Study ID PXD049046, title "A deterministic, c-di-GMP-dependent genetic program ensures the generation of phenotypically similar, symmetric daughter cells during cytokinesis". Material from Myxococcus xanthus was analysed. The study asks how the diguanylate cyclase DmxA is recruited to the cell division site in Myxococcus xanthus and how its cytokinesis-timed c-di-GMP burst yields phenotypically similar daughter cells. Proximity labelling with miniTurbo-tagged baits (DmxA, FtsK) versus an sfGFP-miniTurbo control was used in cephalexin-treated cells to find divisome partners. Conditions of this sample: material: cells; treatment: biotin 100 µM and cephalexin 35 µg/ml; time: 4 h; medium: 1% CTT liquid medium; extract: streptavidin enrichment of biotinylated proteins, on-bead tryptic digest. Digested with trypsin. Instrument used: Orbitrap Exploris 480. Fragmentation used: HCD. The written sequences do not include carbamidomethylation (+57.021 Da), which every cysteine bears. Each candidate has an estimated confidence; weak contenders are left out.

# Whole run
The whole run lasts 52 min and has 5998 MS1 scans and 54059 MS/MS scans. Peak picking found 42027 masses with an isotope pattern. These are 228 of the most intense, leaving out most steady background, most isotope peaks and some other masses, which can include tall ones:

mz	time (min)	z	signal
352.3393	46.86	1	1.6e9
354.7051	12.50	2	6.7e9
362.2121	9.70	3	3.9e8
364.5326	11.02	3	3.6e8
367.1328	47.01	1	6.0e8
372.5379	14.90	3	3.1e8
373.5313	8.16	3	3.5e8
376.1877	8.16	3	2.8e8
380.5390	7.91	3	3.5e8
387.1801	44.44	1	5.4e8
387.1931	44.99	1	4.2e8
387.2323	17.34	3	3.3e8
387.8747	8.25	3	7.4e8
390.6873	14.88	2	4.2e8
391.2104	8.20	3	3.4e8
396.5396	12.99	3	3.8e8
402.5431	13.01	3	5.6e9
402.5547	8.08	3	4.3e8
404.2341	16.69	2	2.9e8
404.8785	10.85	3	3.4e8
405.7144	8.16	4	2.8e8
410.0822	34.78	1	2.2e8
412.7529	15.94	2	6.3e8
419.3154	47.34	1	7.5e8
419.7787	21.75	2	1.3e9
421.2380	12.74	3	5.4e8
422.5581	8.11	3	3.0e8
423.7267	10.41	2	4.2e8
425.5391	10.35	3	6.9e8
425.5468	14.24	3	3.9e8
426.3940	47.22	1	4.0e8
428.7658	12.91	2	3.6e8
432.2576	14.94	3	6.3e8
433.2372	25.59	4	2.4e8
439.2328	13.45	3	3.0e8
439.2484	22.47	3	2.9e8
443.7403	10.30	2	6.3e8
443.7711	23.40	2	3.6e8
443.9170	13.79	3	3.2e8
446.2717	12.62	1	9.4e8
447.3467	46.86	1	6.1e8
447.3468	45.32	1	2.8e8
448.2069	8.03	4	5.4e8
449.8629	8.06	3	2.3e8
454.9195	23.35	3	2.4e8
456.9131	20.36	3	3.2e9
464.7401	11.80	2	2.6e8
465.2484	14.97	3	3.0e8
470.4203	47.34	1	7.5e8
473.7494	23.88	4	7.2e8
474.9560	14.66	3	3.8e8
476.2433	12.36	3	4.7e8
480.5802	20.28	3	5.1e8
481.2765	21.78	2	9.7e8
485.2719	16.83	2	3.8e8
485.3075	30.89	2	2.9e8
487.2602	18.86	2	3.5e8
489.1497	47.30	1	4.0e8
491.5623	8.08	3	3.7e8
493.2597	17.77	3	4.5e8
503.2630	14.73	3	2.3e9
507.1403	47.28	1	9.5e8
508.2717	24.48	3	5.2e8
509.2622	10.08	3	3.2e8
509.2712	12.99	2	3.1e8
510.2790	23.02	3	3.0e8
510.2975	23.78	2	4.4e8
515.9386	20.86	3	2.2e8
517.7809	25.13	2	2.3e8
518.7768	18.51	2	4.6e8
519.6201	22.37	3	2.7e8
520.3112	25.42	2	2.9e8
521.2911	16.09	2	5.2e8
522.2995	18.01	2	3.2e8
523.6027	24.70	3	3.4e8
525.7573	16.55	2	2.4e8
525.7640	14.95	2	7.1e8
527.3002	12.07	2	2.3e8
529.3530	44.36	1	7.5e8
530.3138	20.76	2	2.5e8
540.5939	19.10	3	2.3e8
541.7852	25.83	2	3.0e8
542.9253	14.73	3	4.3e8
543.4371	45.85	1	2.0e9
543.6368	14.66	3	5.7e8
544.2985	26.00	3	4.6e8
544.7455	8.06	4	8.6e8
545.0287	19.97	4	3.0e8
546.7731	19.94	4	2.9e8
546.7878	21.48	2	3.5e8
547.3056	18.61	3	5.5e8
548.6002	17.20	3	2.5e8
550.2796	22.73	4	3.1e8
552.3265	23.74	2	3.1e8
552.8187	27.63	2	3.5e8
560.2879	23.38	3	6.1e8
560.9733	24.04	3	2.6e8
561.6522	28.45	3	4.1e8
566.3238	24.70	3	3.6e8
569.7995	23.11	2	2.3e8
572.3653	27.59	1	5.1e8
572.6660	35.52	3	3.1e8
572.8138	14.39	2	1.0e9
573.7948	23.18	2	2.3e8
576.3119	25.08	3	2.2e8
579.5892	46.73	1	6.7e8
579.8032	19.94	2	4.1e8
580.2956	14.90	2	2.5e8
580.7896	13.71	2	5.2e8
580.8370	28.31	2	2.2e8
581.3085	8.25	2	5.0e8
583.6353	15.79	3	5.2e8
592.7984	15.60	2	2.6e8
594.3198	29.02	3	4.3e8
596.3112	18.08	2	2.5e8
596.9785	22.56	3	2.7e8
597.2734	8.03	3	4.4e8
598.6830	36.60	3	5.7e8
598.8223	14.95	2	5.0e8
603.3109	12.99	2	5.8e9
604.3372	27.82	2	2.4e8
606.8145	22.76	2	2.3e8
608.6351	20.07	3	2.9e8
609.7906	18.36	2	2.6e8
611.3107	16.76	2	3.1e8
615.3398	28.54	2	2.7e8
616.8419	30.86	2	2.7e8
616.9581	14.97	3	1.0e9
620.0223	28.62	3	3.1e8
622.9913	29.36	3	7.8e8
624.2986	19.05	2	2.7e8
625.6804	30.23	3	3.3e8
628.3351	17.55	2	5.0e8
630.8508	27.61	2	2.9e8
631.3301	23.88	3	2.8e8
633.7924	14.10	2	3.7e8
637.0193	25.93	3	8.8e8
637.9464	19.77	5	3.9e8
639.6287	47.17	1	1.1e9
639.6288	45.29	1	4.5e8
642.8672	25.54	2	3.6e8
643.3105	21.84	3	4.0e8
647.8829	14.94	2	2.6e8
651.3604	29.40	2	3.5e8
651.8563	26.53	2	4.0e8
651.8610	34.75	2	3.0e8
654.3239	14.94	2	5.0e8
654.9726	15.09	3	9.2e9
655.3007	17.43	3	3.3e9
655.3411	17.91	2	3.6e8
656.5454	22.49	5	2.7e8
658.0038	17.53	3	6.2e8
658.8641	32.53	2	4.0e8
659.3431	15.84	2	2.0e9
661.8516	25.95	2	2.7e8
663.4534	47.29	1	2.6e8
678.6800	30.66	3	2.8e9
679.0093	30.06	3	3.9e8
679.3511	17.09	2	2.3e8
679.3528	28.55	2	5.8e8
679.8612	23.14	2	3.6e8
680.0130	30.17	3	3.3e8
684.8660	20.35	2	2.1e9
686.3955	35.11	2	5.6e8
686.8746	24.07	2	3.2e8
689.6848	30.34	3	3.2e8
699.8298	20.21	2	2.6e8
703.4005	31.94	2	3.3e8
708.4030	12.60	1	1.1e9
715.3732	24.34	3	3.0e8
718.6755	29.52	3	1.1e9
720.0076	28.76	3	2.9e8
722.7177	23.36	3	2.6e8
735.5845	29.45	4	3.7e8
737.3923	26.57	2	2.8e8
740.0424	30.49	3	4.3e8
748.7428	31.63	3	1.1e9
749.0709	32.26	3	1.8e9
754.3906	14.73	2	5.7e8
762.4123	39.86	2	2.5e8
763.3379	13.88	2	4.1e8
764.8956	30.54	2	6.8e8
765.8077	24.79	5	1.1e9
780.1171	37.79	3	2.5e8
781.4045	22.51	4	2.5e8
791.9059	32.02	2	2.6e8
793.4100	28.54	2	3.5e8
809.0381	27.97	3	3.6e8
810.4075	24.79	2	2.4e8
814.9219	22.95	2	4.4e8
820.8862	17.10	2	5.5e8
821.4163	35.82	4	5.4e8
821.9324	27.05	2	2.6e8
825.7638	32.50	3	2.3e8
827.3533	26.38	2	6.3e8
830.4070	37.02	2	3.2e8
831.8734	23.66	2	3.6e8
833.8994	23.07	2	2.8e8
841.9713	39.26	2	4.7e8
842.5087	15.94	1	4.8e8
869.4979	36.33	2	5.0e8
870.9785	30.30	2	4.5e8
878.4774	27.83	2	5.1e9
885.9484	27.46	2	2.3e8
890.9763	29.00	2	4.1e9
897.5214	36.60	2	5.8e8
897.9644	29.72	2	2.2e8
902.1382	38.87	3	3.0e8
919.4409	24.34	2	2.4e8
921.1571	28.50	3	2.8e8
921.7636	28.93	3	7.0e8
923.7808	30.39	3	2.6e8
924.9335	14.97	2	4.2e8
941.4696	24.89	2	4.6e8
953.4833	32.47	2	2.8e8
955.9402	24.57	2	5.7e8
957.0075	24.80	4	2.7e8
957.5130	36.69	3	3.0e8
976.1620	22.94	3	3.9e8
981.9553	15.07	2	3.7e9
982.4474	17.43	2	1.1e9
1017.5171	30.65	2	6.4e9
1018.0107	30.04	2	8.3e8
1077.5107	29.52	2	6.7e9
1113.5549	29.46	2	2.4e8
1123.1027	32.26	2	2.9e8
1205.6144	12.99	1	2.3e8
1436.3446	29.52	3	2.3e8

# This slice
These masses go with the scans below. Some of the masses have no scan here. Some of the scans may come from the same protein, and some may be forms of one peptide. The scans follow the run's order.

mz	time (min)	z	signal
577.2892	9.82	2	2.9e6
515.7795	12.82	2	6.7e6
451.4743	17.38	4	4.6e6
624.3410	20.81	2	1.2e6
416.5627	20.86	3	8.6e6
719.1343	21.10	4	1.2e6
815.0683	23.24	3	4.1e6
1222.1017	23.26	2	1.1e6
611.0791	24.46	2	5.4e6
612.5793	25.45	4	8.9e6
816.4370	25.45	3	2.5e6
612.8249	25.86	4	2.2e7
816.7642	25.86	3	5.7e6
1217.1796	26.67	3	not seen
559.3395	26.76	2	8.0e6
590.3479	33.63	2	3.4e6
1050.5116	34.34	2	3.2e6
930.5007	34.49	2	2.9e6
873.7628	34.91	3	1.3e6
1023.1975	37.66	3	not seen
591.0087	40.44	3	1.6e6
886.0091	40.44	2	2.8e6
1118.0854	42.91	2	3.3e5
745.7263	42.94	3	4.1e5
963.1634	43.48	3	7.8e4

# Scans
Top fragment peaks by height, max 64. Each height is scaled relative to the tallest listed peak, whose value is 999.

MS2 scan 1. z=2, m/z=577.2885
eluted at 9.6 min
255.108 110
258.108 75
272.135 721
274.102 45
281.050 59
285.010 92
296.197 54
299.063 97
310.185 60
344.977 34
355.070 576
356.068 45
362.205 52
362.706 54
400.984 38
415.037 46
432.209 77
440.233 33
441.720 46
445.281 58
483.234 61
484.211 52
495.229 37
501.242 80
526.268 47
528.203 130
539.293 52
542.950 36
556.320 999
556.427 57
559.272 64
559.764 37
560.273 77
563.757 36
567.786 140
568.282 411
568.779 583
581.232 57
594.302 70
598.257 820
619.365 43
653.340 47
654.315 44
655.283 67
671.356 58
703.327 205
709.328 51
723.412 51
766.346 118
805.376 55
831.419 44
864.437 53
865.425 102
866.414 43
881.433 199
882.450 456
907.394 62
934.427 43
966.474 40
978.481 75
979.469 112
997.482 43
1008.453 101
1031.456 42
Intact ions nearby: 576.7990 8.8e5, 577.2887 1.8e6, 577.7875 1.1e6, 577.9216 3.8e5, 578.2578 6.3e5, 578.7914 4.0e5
Fragment ions: none
Putative peptide: unassigned

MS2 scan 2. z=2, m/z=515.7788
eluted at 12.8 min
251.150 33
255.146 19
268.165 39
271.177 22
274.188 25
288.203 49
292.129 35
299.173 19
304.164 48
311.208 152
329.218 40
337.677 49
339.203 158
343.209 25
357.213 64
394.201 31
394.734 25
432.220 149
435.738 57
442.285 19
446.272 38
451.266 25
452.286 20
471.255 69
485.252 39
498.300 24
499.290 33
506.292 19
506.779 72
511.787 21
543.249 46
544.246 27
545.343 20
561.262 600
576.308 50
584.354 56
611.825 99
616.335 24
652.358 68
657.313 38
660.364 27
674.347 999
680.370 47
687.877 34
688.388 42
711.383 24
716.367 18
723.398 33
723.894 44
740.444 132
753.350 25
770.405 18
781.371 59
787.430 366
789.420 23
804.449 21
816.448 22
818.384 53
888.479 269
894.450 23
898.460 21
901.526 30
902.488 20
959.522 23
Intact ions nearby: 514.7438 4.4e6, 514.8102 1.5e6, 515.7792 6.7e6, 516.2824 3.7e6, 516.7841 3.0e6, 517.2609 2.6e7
Fragment ions:
- y2, 304.164
- a4, 329.218
- y5++, 337.677
- b4-H2O, 339.203
- b4, 357.213
- y3, 432.220
- y7-H2O++, 435.738
- b5-H2O, 452.286
- y8-H2O++, 471.255
- parent-H2O++, 506.779
- y4-H2O, 543.249
- y4, 561.262
- y5, 674.347
- y6-NH3, 770.405
- y6, 787.430
- y7, 888.479
- y8, 959.522
Putative peptide: AATLIEQER (0.99)
Protein: Uncharacterized protein (MXAN_5190, Q1D1Y0)

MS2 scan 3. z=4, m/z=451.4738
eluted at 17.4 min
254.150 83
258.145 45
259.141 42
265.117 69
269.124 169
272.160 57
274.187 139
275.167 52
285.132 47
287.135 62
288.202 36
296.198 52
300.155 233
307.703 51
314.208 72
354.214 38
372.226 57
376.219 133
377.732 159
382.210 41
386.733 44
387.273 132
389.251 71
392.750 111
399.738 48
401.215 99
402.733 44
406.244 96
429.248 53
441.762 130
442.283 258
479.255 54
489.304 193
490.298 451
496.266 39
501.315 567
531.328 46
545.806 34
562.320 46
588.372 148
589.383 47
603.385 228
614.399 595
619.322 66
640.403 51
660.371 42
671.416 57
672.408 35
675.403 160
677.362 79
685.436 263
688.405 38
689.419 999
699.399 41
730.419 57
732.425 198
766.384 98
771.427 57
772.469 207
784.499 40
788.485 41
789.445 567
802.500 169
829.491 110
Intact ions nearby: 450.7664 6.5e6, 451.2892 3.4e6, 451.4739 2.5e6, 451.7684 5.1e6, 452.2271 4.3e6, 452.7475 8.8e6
Fragment ions:
- a3, 258.145
- y8++, 479.255
- y4, 531.328
- y5, 660.371
Putative peptide: VADMKDWPAEEERVK (0.60) / something unlisted (0.40)
Protein: WD domain G-beta repeat/PBS lyase HEAT-like repeat protein (MXAN_0142, Q1DFZ8), if the peptide is right
Further peaks fit a co-eluting peptide: AGSALNLVR (2+), giving y2 274.187, b4 287.135, y3 387.273, y4 501.315, y5 614.399, y6 685.436, y7 772.469, y8 829.491

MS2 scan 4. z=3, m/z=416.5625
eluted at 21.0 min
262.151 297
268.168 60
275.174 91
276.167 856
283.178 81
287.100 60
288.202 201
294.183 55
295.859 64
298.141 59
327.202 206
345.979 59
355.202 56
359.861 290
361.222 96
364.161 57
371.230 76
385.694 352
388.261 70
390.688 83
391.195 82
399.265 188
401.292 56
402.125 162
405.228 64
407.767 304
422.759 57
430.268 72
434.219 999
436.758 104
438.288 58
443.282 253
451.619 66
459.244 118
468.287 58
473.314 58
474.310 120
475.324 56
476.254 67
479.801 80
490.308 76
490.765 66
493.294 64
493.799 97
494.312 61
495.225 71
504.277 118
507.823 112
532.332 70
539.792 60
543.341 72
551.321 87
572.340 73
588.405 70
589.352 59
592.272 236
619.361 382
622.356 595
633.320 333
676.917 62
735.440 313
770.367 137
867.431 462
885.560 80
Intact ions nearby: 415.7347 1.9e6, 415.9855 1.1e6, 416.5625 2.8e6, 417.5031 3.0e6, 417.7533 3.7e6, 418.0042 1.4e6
Fragment ions:
- b3, 268.168
- y2, 276.167
- y9+++, 359.861
- internal PHE, 364.161
- y6++, 385.694
- y3, 391.195
- y7++, 434.219
- y8++, 490.765
- y4, 504.277
- internal PHELD, 592.272
- y5, 633.320
- y7, 867.431
Putative peptide: GLPLPHELDTR (0.99)
Protein: Uncharacterized protein (MXAN_5190, Q1D1Y0)

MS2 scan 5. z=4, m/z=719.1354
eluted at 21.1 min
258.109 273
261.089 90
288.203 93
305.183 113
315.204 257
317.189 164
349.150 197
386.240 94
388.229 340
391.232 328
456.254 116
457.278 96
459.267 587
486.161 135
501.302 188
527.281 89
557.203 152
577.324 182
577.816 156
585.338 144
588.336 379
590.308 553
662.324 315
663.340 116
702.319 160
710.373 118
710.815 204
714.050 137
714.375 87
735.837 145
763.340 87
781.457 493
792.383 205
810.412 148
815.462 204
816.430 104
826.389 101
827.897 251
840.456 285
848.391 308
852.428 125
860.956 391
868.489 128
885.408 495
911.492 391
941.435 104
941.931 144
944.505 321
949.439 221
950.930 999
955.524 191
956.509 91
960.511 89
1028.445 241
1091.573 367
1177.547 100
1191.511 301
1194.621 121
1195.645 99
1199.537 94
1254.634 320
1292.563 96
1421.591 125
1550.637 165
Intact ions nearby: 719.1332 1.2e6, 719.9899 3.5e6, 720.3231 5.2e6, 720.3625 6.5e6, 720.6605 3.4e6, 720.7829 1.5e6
Fragment ions:
- y3, 315.204
- y4, 386.240
- y8++, 391.232
- b9++, 456.254
- y5, 457.278
- y6, 585.338
- y8, 781.457
- b15-H2O++, 816.430
- b8, 840.456
- b16++, 860.956
- y9, 868.489
- b9, 911.492
- y10, 955.524
- b11, 1194.621
Putative peptide: VARPSTLDAPWKPETAPTSSPVQAAPAK (0.90)
Protein: WD domain G-beta repeat/PBS lyase HEAT-like repeat protein (MXAN_0142, Q1DFZ8)

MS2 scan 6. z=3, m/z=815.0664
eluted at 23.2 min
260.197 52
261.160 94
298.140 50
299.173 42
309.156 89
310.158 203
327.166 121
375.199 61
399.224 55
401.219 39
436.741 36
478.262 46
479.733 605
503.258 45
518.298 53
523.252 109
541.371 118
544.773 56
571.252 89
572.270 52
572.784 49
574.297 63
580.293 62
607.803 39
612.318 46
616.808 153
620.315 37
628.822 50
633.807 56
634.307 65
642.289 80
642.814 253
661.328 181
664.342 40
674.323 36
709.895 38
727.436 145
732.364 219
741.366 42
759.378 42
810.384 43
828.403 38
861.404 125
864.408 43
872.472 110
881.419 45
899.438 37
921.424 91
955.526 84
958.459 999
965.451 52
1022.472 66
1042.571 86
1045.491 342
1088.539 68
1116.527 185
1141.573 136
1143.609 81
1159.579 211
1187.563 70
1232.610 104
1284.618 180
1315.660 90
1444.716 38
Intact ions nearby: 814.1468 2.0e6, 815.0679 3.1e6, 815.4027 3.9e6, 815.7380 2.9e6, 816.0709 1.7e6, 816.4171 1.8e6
Fragment ions:
- b2, 261.160
- internal PEA, 298.140
- internal PAAS, 327.166
- y3, 375.199
- b4-H2O, 401.219
- b6++, 436.741
- b7-H2O++, 478.262
- y9++, 479.733
- y4, 503.258
- b5, 518.298
- y10++, 523.252
- b8++, 544.773
- internal K(+226.08)TD, 571.252
- y5, 574.297
- b9++, 580.293
- internal SAVK(+226.08), 612.318
- b10-NH3++, 620.315
- b10++, 628.822
- y13-H2O++, 633.807
- y13-NH3++, 634.307
- internal K(+226.08)TDA, 642.289
- y13++, 642.814
- y6, 661.328
- b11++, 664.342
- y7, 732.364
- y8, 861.404
- b6, 872.472
- y9, 958.459
- y10, 1045.491
- b8, 1088.539
- y11, 1116.527
- b9-H2O, 1141.573
- b9, 1159.579
- y12, 1187.563
- y13, 1284.618
Putative peptide: IFSAVK(+226.08)TDAPAASPEASAQAER (0.90)
Protein: WD domain G-beta repeat/PBS lyase HEAT-like repeat protein (MXAN_0142, Q1DFZ8)

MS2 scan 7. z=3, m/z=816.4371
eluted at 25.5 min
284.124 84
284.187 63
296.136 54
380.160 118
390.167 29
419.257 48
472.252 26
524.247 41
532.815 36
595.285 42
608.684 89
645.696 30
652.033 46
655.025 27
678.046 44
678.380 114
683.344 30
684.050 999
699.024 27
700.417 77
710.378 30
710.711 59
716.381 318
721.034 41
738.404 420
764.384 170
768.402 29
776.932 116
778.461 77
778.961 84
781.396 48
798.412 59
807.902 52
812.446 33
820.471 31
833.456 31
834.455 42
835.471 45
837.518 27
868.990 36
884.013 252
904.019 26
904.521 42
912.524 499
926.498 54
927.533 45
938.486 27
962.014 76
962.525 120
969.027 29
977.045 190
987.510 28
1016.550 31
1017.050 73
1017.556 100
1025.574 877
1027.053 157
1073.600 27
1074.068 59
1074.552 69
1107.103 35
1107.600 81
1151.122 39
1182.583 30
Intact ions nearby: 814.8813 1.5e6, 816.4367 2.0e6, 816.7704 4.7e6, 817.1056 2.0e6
Fragment ions:
- internal PEG, 284.124
- b3-H2O, 380.160
- internal YPE, 390.167
- y7++, 419.257
- y19+++, 684.050
- y12++, 700.417
- y20+++, 738.404
- y14++, 778.461
- y14++ iso1, 778.961
- y7-NH3, 820.471
- y16++, 884.013
- y17-NH3++, 904.019
- y17-NH3++ iso1, 904.521
- y17++, 912.524
- y18++, 977.045
- y19-NH3++, 1017.050
- y19-NH3++ iso1, 1017.556
- y19++, 1025.574
- y20++, 1107.103
- y20++ iso1, 1107.600
Putative peptide: FSYPEGPNGVNVLHVPVNRPVR (0.90)
Protein: cytochrome-c oxidase (coxB, Q1CZF2)

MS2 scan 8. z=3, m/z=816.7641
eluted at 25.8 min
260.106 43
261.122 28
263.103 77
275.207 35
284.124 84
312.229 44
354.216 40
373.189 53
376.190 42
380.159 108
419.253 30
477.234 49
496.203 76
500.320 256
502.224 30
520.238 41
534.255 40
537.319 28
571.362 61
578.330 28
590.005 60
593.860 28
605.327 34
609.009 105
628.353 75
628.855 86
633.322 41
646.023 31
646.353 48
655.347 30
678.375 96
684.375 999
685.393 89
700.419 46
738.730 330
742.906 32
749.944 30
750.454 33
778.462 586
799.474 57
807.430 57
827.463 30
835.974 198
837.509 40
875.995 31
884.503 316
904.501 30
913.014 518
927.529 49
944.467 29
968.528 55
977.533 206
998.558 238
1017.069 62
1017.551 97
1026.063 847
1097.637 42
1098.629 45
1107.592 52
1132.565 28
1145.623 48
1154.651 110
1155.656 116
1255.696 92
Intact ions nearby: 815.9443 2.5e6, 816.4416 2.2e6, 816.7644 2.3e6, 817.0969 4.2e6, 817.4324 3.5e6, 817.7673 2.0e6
Against scan 7, the neutral mass is about 0.98 Da heavier. Shared peaks include scan 7's y7++, y12++ and y14++. Shifted by that mass, divided by the ion's charge: scan 7's y16++ to 884.503, y17++ to 913.014, y18++ to 977.533, y19++ to 1026.063, y19+++ to 684.375.
Fragment ions:
- internal YP, 261.122
- internal PEG, 284.124
- y3-NH3, 354.216
- b3-H2O, 380.159
- y7++, 419.253
- internal PEGPN(+0.98), 496.203
- y9++, 537.319
- y10++, 593.860
- y19+++, 684.375
- y12++, 700.419
- y20+++, 738.730
- y13++, 749.944
- y14++, 778.462
- y15-NH3++, 827.463
- y15++, 835.974
- y7, 837.509
- y16-NH3++, 875.995
- y16++, 884.503
- y17-NH3++, 904.501
- y17++, 913.014
- y18-H2O++, 968.528
- y18++, 977.533
- y19-NH3++, 1017.551
- y19++, 1026.063
- y20++, 1107.592
Putative peptide: FSYPEGPN(+0.98)GVNVLHVPVNRPVR (0.99)
Protein: cytochrome-c oxidase (coxB, Q1CZF2)

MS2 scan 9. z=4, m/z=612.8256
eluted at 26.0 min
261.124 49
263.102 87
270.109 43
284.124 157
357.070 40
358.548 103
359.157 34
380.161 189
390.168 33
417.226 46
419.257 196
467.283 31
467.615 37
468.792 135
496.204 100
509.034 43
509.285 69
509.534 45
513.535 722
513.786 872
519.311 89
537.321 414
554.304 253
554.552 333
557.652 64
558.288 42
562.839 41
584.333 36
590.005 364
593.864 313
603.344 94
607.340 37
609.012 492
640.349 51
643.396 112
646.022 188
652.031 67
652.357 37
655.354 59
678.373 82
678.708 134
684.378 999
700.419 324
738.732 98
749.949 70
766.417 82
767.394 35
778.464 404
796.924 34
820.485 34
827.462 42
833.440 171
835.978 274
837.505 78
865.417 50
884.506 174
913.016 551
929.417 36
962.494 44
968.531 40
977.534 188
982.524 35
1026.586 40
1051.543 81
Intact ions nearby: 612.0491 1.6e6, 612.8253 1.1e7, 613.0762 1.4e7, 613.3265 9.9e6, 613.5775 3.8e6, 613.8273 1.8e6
The same neutral mass as scan 8, at another charge and at about the same time. The peaks in common include scan 8's y13++, y14++, y15++, y16++, y17++, y18++, y19+++ and y20+++.
Fragment ions:
- internal YP, 261.124
- internal GPN(+0.98), 270.109
- internal PEG, 284.124
- y9+++, 358.548
- b3-H2O, 380.161
- internal YPE, 390.168
- y7++, 419.257
- y12+++, 467.283
- y12+++ iso1, 467.615
- y8++, 468.792
- internal PEGPN(+0.98), 496.204
- y19++++, 513.535
- y19++++ iso1, 513.786
- y14+++, 519.311
- y9++, 537.321
- y20++++, 554.304
- y20++++ iso1, 554.552
- y15+++, 557.652
- y16+++, 590.005
- y10++, 593.864
- y17+++, 609.012
- y11++, 643.396
- y18+++, 652.031
- y19+++, 684.378
- y12++, 700.419
- y20+++, 738.732
- y13++, 749.949
- y14++, 778.464
- y7-NH3, 820.485
- y15-NH3++, 827.462
- y15++, 835.978
- y7, 837.505
- y16++, 884.506
- y17++, 913.016
- y18-H2O++, 968.531
- y18++, 977.534
Putative peptide: FSYPEGPN(+0.98)GVNVLHVPVNRPVR (0.99)
Protein: cytochrome-c oxidase (coxB, Q1CZF2)

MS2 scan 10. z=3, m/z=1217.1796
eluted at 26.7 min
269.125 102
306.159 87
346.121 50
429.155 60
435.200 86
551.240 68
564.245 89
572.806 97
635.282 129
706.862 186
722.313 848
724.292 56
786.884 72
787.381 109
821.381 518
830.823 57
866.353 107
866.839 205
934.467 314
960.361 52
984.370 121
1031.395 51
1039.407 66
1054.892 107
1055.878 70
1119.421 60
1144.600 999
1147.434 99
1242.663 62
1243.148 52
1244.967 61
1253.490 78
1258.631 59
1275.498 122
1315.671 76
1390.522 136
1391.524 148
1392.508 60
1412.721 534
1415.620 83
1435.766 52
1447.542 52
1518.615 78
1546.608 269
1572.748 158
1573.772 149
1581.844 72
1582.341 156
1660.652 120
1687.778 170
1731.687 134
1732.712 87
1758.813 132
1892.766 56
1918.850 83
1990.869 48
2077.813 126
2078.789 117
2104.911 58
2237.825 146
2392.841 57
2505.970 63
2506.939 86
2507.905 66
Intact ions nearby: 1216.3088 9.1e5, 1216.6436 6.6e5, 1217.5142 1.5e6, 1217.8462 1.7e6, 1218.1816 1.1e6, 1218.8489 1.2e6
Fragment ions:
- internal PGN, 269.125
- y2, 306.159
- internal NAC, 346.121
- internal CPGN, 429.155
- y3, 435.200
- b4, 551.240
- y4, 564.245
- y10++, 572.806
- y5, 635.282
- y13++, 706.862
- y6, 722.313
- y14++, 786.884
- y14++ iso1, 787.381
- y7, 821.381
- b14++, 830.823
- b15++, 866.353
- y8, 934.467
- b8, 984.370
- b18++, 1039.407
- b19++, 1119.421
- y10, 1144.600
- b9, 1147.434
- b22-NH3++, 1244.967
- b22++, 1253.490
- y11, 1258.631
- b10, 1275.498
- y12, 1315.671
- b11, 1390.522
- b11 iso1, 1391.524
- y13, 1412.721
- b12, 1447.542
- a13, 1518.615
- b13, 1546.608
- y14, 1572.748
- b14, 1660.652
- y15, 1687.778
- b15, 1731.687
- y16, 1758.813
- y17, 1918.850
- b18, 2077.813
- b19, 2237.825
- b22, 2505.970
Putative peptide: YCARCGSEYQDGVNACADCPGNPLLVSAEEMR (0.99)
Protein: Uncharacterized protein (MXAN_5190, Q1D1Y0)

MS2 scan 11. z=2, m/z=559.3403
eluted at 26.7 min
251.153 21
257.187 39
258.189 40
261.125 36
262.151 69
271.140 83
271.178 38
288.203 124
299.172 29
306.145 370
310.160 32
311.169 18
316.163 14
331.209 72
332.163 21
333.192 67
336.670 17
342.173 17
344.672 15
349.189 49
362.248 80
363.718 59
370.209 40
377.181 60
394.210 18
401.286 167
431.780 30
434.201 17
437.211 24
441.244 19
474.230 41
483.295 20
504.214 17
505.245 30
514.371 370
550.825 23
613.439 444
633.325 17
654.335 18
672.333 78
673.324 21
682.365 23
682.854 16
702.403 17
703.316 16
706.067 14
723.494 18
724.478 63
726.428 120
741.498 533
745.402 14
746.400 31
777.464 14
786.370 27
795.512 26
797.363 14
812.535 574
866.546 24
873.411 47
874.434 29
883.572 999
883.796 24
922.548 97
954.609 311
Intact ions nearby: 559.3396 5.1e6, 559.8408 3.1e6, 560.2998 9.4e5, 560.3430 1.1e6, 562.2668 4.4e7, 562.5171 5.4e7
Fragment ions:
- internal AAQ, 271.140
- y2-NH3, 271.178
- y2, 288.203
- internal AQV, 299.172
- b3, 306.145
- a4, 349.189
- internal AAQV, 370.209
- b4, 377.181
- y3, 401.286
- b5, 505.245
- y4, 514.371
- parent-NH3++, 550.825
- y5, 613.439
- y6-NH3, 724.478
- y6, 741.498
- y7-NH3, 795.512
- y7, 812.535
- y8-NH3, 866.546
- y8, 883.572
- y9, 954.609
Putative peptide: YAAAQVLLLR (0.99)
Protein: WD domain G-beta repeat/PBS lyase HEAT-like repeat protein (MXAN_0142, Q1DFZ8)

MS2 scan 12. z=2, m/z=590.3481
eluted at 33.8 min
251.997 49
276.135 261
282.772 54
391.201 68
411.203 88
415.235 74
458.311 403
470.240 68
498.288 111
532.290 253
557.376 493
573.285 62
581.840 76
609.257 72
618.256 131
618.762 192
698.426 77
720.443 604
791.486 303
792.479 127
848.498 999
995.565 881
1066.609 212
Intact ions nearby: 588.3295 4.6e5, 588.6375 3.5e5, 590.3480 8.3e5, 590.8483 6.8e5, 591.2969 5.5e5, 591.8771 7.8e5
Fragment ions:
- internal AFG, 276.135
- internal GAYV, 391.201
- y4, 458.311
- y9++, 498.288
- y5, 557.376
- parent-NH3++, 581.840
- y6, 720.443
- y7, 791.486
- y8, 848.498
- y9, 995.565
- y10, 1066.609
Putative peptide: LAFGAYVGLLR (0.99)
Protein: WD domain G-beta repeat/PBS lyase HEAT-like repeat protein (MXAN_0142, Q1DFZ8)

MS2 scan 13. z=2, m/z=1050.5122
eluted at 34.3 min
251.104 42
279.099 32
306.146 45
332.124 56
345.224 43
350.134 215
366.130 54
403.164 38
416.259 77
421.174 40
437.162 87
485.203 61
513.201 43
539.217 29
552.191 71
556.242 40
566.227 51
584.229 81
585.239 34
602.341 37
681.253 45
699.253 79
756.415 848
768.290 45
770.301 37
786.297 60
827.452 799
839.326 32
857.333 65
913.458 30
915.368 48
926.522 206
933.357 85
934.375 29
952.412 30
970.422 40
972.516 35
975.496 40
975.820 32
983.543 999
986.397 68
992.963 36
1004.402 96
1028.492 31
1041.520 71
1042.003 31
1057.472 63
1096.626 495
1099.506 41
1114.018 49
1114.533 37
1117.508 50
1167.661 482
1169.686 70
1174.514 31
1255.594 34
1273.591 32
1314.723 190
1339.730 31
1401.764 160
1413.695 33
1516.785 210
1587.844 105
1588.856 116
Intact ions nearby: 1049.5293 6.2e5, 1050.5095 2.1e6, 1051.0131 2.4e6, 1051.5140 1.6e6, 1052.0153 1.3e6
Fragment ions:
- internal DY-CO, 251.104
- internal DY, 279.099
- internal SFA, 306.146
- b3-H2O, 332.124
- y3, 345.224
- b3, 350.134
- internal SDY, 366.130
- y4, 416.259
- internal ADSF, 421.174
- a4, 485.203
- b4, 513.201
- a5, 556.242
- b5-H2O, 566.227
- b5, 584.229
- y5, 602.341
- b6-H2O, 681.253
- b6, 699.253
- y7, 756.415
- b7-H2O, 768.290
- b7, 786.297
- y8, 827.452
- b8-H2O, 915.368
- y9, 926.522
- b8, 933.357
- y10, 983.543
- b9-H2O, 986.397
- b9, 1004.402
- parent-H2O++, 1041.520
- parent-NH3++, 1042.003
- y11, 1096.626
- y12, 1167.661
- b11, 1174.514
- b12, 1273.591
- y13, 1314.723
- y14, 1401.764
- y15, 1516.785
- y16, 1587.844
- y16 iso1, 1588.856
Putative peptide: FSDYADSFALGVAPGWAVAR (0.99)
Protein: Diacylglyceryl transferase (BHS09_00955, A0AAE6FUI8)

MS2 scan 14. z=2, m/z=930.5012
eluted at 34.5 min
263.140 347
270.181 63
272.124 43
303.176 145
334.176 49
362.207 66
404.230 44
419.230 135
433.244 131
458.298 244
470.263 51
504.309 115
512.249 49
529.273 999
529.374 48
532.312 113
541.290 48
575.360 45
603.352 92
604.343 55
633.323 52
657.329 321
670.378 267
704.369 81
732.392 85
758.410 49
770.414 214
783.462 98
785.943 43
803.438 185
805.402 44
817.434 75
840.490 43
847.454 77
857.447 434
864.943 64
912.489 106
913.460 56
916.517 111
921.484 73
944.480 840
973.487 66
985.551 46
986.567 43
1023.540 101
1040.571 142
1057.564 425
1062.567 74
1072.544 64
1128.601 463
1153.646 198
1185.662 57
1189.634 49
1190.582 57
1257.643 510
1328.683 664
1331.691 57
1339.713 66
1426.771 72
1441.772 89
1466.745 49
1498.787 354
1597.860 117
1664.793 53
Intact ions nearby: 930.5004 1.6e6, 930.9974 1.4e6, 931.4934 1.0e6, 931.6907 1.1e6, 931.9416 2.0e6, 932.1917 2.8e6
Fragment ions:
- b2, 263.140
- internal VGL, 270.181
- internal AEA, 272.124
- y2, 303.176
- b3, 362.207
- b4, 419.230
- y4-NH3, 512.249
- y4, 529.273
- b5, 532.312
- b6, 603.352
- y5, 657.329
- b7, 732.392
- y6, 770.414
- b8, 803.438
- y7, 857.447
- b9, 916.517
- parent-H2O++, 921.484
- y8, 944.480
- y9, 1057.564
- y10, 1128.601
- b12-H2O, 1185.662
- y11, 1257.643
- y12, 1328.683
- y13, 1441.772
- y14, 1498.787
- y15, 1597.860
Putative peptide: YVVGLAEALSSLQPEQR (0.90)
Protein: WD domain G-beta repeat/PBS lyase HEAT-like repeat protein (MXAN_0142, Q1DFZ8)
Further peaks fit a co-eluting peptide: FGNNSWLQELPDPITK (2+), giving y4 458.298, y6 670.378, y7 783.462, y10 1153.646

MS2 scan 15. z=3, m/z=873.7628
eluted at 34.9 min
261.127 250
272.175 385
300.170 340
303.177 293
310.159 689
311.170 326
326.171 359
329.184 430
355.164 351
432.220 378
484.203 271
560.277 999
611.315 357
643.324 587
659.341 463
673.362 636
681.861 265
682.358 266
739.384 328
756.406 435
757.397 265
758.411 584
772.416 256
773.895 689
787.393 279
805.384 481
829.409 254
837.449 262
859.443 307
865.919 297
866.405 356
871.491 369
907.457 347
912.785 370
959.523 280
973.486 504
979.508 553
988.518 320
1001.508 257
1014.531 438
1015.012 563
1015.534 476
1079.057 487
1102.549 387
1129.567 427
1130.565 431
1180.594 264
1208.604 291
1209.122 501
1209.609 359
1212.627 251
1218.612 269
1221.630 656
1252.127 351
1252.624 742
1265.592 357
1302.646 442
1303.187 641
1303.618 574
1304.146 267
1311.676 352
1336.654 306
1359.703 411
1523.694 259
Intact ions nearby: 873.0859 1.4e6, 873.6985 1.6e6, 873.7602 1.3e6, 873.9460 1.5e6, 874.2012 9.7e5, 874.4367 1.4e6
Fragment ions:
- b2, 261.127
- y2, 303.177
- internal PQE, 355.164
- y3, 432.220
- internal PQEE, 484.203
- b5, 560.277
- b6, 659.341
- y5, 673.362
- b7, 758.411
- y6, 859.443
- b8, 871.491
- y7, 973.486
- y9, 1265.592
Putative peptide: M(+15.99)LAEVVVLPQEEYENWIQEQR (0.99)
Protein: cytochrome-c oxidase (coxB, Q1CZF2)

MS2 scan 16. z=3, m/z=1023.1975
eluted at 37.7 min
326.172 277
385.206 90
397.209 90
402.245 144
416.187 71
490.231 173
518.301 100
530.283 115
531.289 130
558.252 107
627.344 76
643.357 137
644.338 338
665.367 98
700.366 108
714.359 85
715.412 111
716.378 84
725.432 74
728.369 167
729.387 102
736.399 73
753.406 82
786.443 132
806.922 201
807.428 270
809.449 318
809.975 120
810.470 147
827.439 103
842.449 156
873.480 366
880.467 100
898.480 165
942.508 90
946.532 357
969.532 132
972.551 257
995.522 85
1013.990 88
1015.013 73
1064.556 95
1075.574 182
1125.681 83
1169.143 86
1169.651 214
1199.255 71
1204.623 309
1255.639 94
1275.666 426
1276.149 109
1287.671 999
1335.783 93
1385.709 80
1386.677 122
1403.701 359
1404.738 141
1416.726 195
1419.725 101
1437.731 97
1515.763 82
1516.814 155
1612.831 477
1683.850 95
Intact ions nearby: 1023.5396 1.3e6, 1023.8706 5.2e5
Fragment ions:
- internal PVE, 326.172
- b4, 385.206
- internal EAPV, 397.209
- y4, 402.245
- y5, 531.289
- b6, 627.344
- y13++, 644.338
- y7, 715.412
- b7, 728.369
- y8, 786.443
- y16++, 806.922
- y16++ iso1, 807.428
- b8-H2O, 809.449
- b8, 827.439
- y17++, 842.449
- y9, 873.480
- b9-H2O, 880.467
- b9, 898.480
- b10, 969.532
- y10, 972.551
- b14, 1255.639
- y13, 1287.671
- y14, 1416.726
- b16-H2O, 1437.731
- y15, 1515.763
- y16, 1612.831
- y17, 1683.850
Putative peptide: ALAELETVAAGGTAEAPVEPSMVSAAIEGLGR (0.90)
Protein: WD domain G-beta repeat/PBS lyase HEAT-like repeat protein (MXAN_0142, Q1DFZ8)

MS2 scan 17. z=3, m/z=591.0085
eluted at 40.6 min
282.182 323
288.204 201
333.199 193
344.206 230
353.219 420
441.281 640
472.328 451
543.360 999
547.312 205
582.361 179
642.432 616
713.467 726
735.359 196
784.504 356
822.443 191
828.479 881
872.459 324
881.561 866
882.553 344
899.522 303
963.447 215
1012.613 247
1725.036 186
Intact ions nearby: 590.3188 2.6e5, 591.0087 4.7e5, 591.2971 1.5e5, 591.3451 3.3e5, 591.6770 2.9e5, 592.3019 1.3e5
Fragment ions:
- y2, 288.204
- y9++, 441.281
- y4, 472.328
- y5, 543.360
- y6, 642.432
- y7, 713.467
- y8, 784.504
- b9-H2O, 872.459
- y9, 881.561
Putative peptide: LTLEGFAGTPAAVAALLR (0.90)
Protein: WD domain G-beta repeat/PBS lyase HEAT-like repeat protein (MXAN_0142, Q1DFZ8)

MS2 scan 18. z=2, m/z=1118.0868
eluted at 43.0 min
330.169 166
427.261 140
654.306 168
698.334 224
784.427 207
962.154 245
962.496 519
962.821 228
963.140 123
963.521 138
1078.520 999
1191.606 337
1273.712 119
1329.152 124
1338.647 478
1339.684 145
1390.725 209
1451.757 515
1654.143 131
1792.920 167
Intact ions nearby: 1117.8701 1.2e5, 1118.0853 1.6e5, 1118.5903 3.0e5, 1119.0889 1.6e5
Fragment ions:
- b3, 330.169
- b6-NH3, 654.306
- b7, 784.427
- y10, 1078.520
- y11, 1191.606
- y12, 1338.647
- y13, 1451.757
- y16, 1792.920
Putative peptide: SELLNNILFLPEAASTFAER (0.90)
Protein: cytochrome-c oxidase (coxB, Q1CZF2)

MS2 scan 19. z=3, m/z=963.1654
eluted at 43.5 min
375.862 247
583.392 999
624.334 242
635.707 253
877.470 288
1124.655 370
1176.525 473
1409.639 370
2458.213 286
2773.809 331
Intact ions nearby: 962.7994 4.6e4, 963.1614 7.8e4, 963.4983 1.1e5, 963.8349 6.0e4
Fragment ions:
- y5, 583.392
- y10, 1124.655
- b14, 1409.639
Putative peptide: AGSAEDPFTAEVYAQLLQDANIPVLVR (0.60) / something unlisted (0.40)
Protein: Uncharacterized protein (MXAN_5190, Q1D1Y0), if the peptide is right

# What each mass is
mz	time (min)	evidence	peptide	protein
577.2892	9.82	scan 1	unknown	-
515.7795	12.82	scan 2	AATLIEQER	Uncharacterized protein (Q1D1Y0)
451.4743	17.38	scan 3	VADMKDWPAEEERVK (uncertain)	WD domain G-beta repeat/PBS lyase HEAT-like repeat protein (Q1DFZ8), if the peptide is right
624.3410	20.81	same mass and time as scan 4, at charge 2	GLPLPHELDTR	Uncharacterized protein (Q1D1Y0)
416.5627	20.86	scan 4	GLPLPHELDTR	Uncharacterized protein (Q1D1Y0)
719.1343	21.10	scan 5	VARPSTLDAPWKPETAPTSSPVQAAPAK	WD domain G-beta repeat/PBS lyase HEAT-like repeat protein (Q1DFZ8)
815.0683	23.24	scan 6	IFSAVK(+226.08)TDAPAASPEASAQAER	WD domain G-beta repeat/PBS lyase HEAT-like repeat protein (Q1DFZ8)
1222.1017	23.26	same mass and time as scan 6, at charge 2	IFSAVK(+226.08)TDAPAASPEASAQAER	WD domain G-beta repeat/PBS lyase HEAT-like repeat protein (Q1DFZ8)
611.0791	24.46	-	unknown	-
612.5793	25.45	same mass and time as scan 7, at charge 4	FSYPEGPNGVNVLHVPVNRPVR	coxB
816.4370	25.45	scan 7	FSYPEGPNGVNVLHVPVNRPVR	coxB
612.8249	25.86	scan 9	FSYPEGPN(+0.98)GVNVLHVPVNRPVR	coxB
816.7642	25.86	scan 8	FSYPEGPN(+0.98)GVNVLHVPVNRPVR	coxB
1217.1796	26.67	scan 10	YCARCGSEYQDGVNACADCPGNPLLVSAEEMR	Uncharacterized protein (Q1D1Y0)
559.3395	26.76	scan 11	YAAAQVLLLR	WD domain G-beta repeat/PBS lyase HEAT-like repeat protein (Q1DFZ8)
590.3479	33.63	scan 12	LAFGAYVGLLR	WD domain G-beta repeat/PBS lyase HEAT-like repeat protein (Q1DFZ8)
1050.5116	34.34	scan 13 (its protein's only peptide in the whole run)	FSDYADSFALGVAPGWAVAR	Diacylglyceryl transferase (A0AAE6FUI8) (rests on one peptide)
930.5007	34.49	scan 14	YVVGLAEALSSLQPEQR	WD domain G-beta repeat/PBS lyase HEAT-like repeat protein (Q1DFZ8)
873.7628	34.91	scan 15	M(+15.99)LAEVVVLPQEEYENWIQEQR	coxB
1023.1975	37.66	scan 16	ALAELETVAAGGTAEAPVEPSMVSAAIEGLGR	WD domain G-beta repeat/PBS lyase HEAT-like repeat protein (Q1DFZ8)
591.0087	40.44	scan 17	LTLEGFAGTPAAVAALLR	WD domain G-beta repeat/PBS lyase HEAT-like repeat protein (Q1DFZ8)
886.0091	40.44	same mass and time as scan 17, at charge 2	LTLEGFAGTPAAVAALLR	WD domain G-beta repeat/PBS lyase HEAT-like repeat protein (Q1DFZ8)
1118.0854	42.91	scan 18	SELLNNILFLPEAASTFAER	coxB
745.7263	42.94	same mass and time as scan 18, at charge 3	SELLNNILFLPEAASTFAER	coxB
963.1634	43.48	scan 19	AGSAEDPFTAEVYAQLLQDANIPVLVR (uncertain)	Uncharacterized protein (Q1D1Y0), if the peptide is right

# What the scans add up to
- Scans 2, 4 and 10: 3 peptides of Uncharacterized protein (MXAN_5190, Q1D1Y0). These scans cover residues 3-34, 37-47 and 109-117 of its 160 residues. Scan 19 may belong here too.
- Scans 5, 6, 11, 12, 14, 16 and 17: 7 peptides of WD domain G-beta repeat/PBS lyase HEAT-like repeat protein (MXAN_0142, Q1DFZ8). These scans cover residues 1159-1185, 1198-1225, 1231-1252, 1258-1268, 1291-1308 and 1685-1716 of its 2179 residues. Scan 3 may belong here too.
- Scans 7, 8, 9, 15 and 18: 3 peptides of cytochrome-c oxidase (coxB, Q1CZF2). These scans cover residues 2-21, 116-137 and 193-213 of its 348 residues.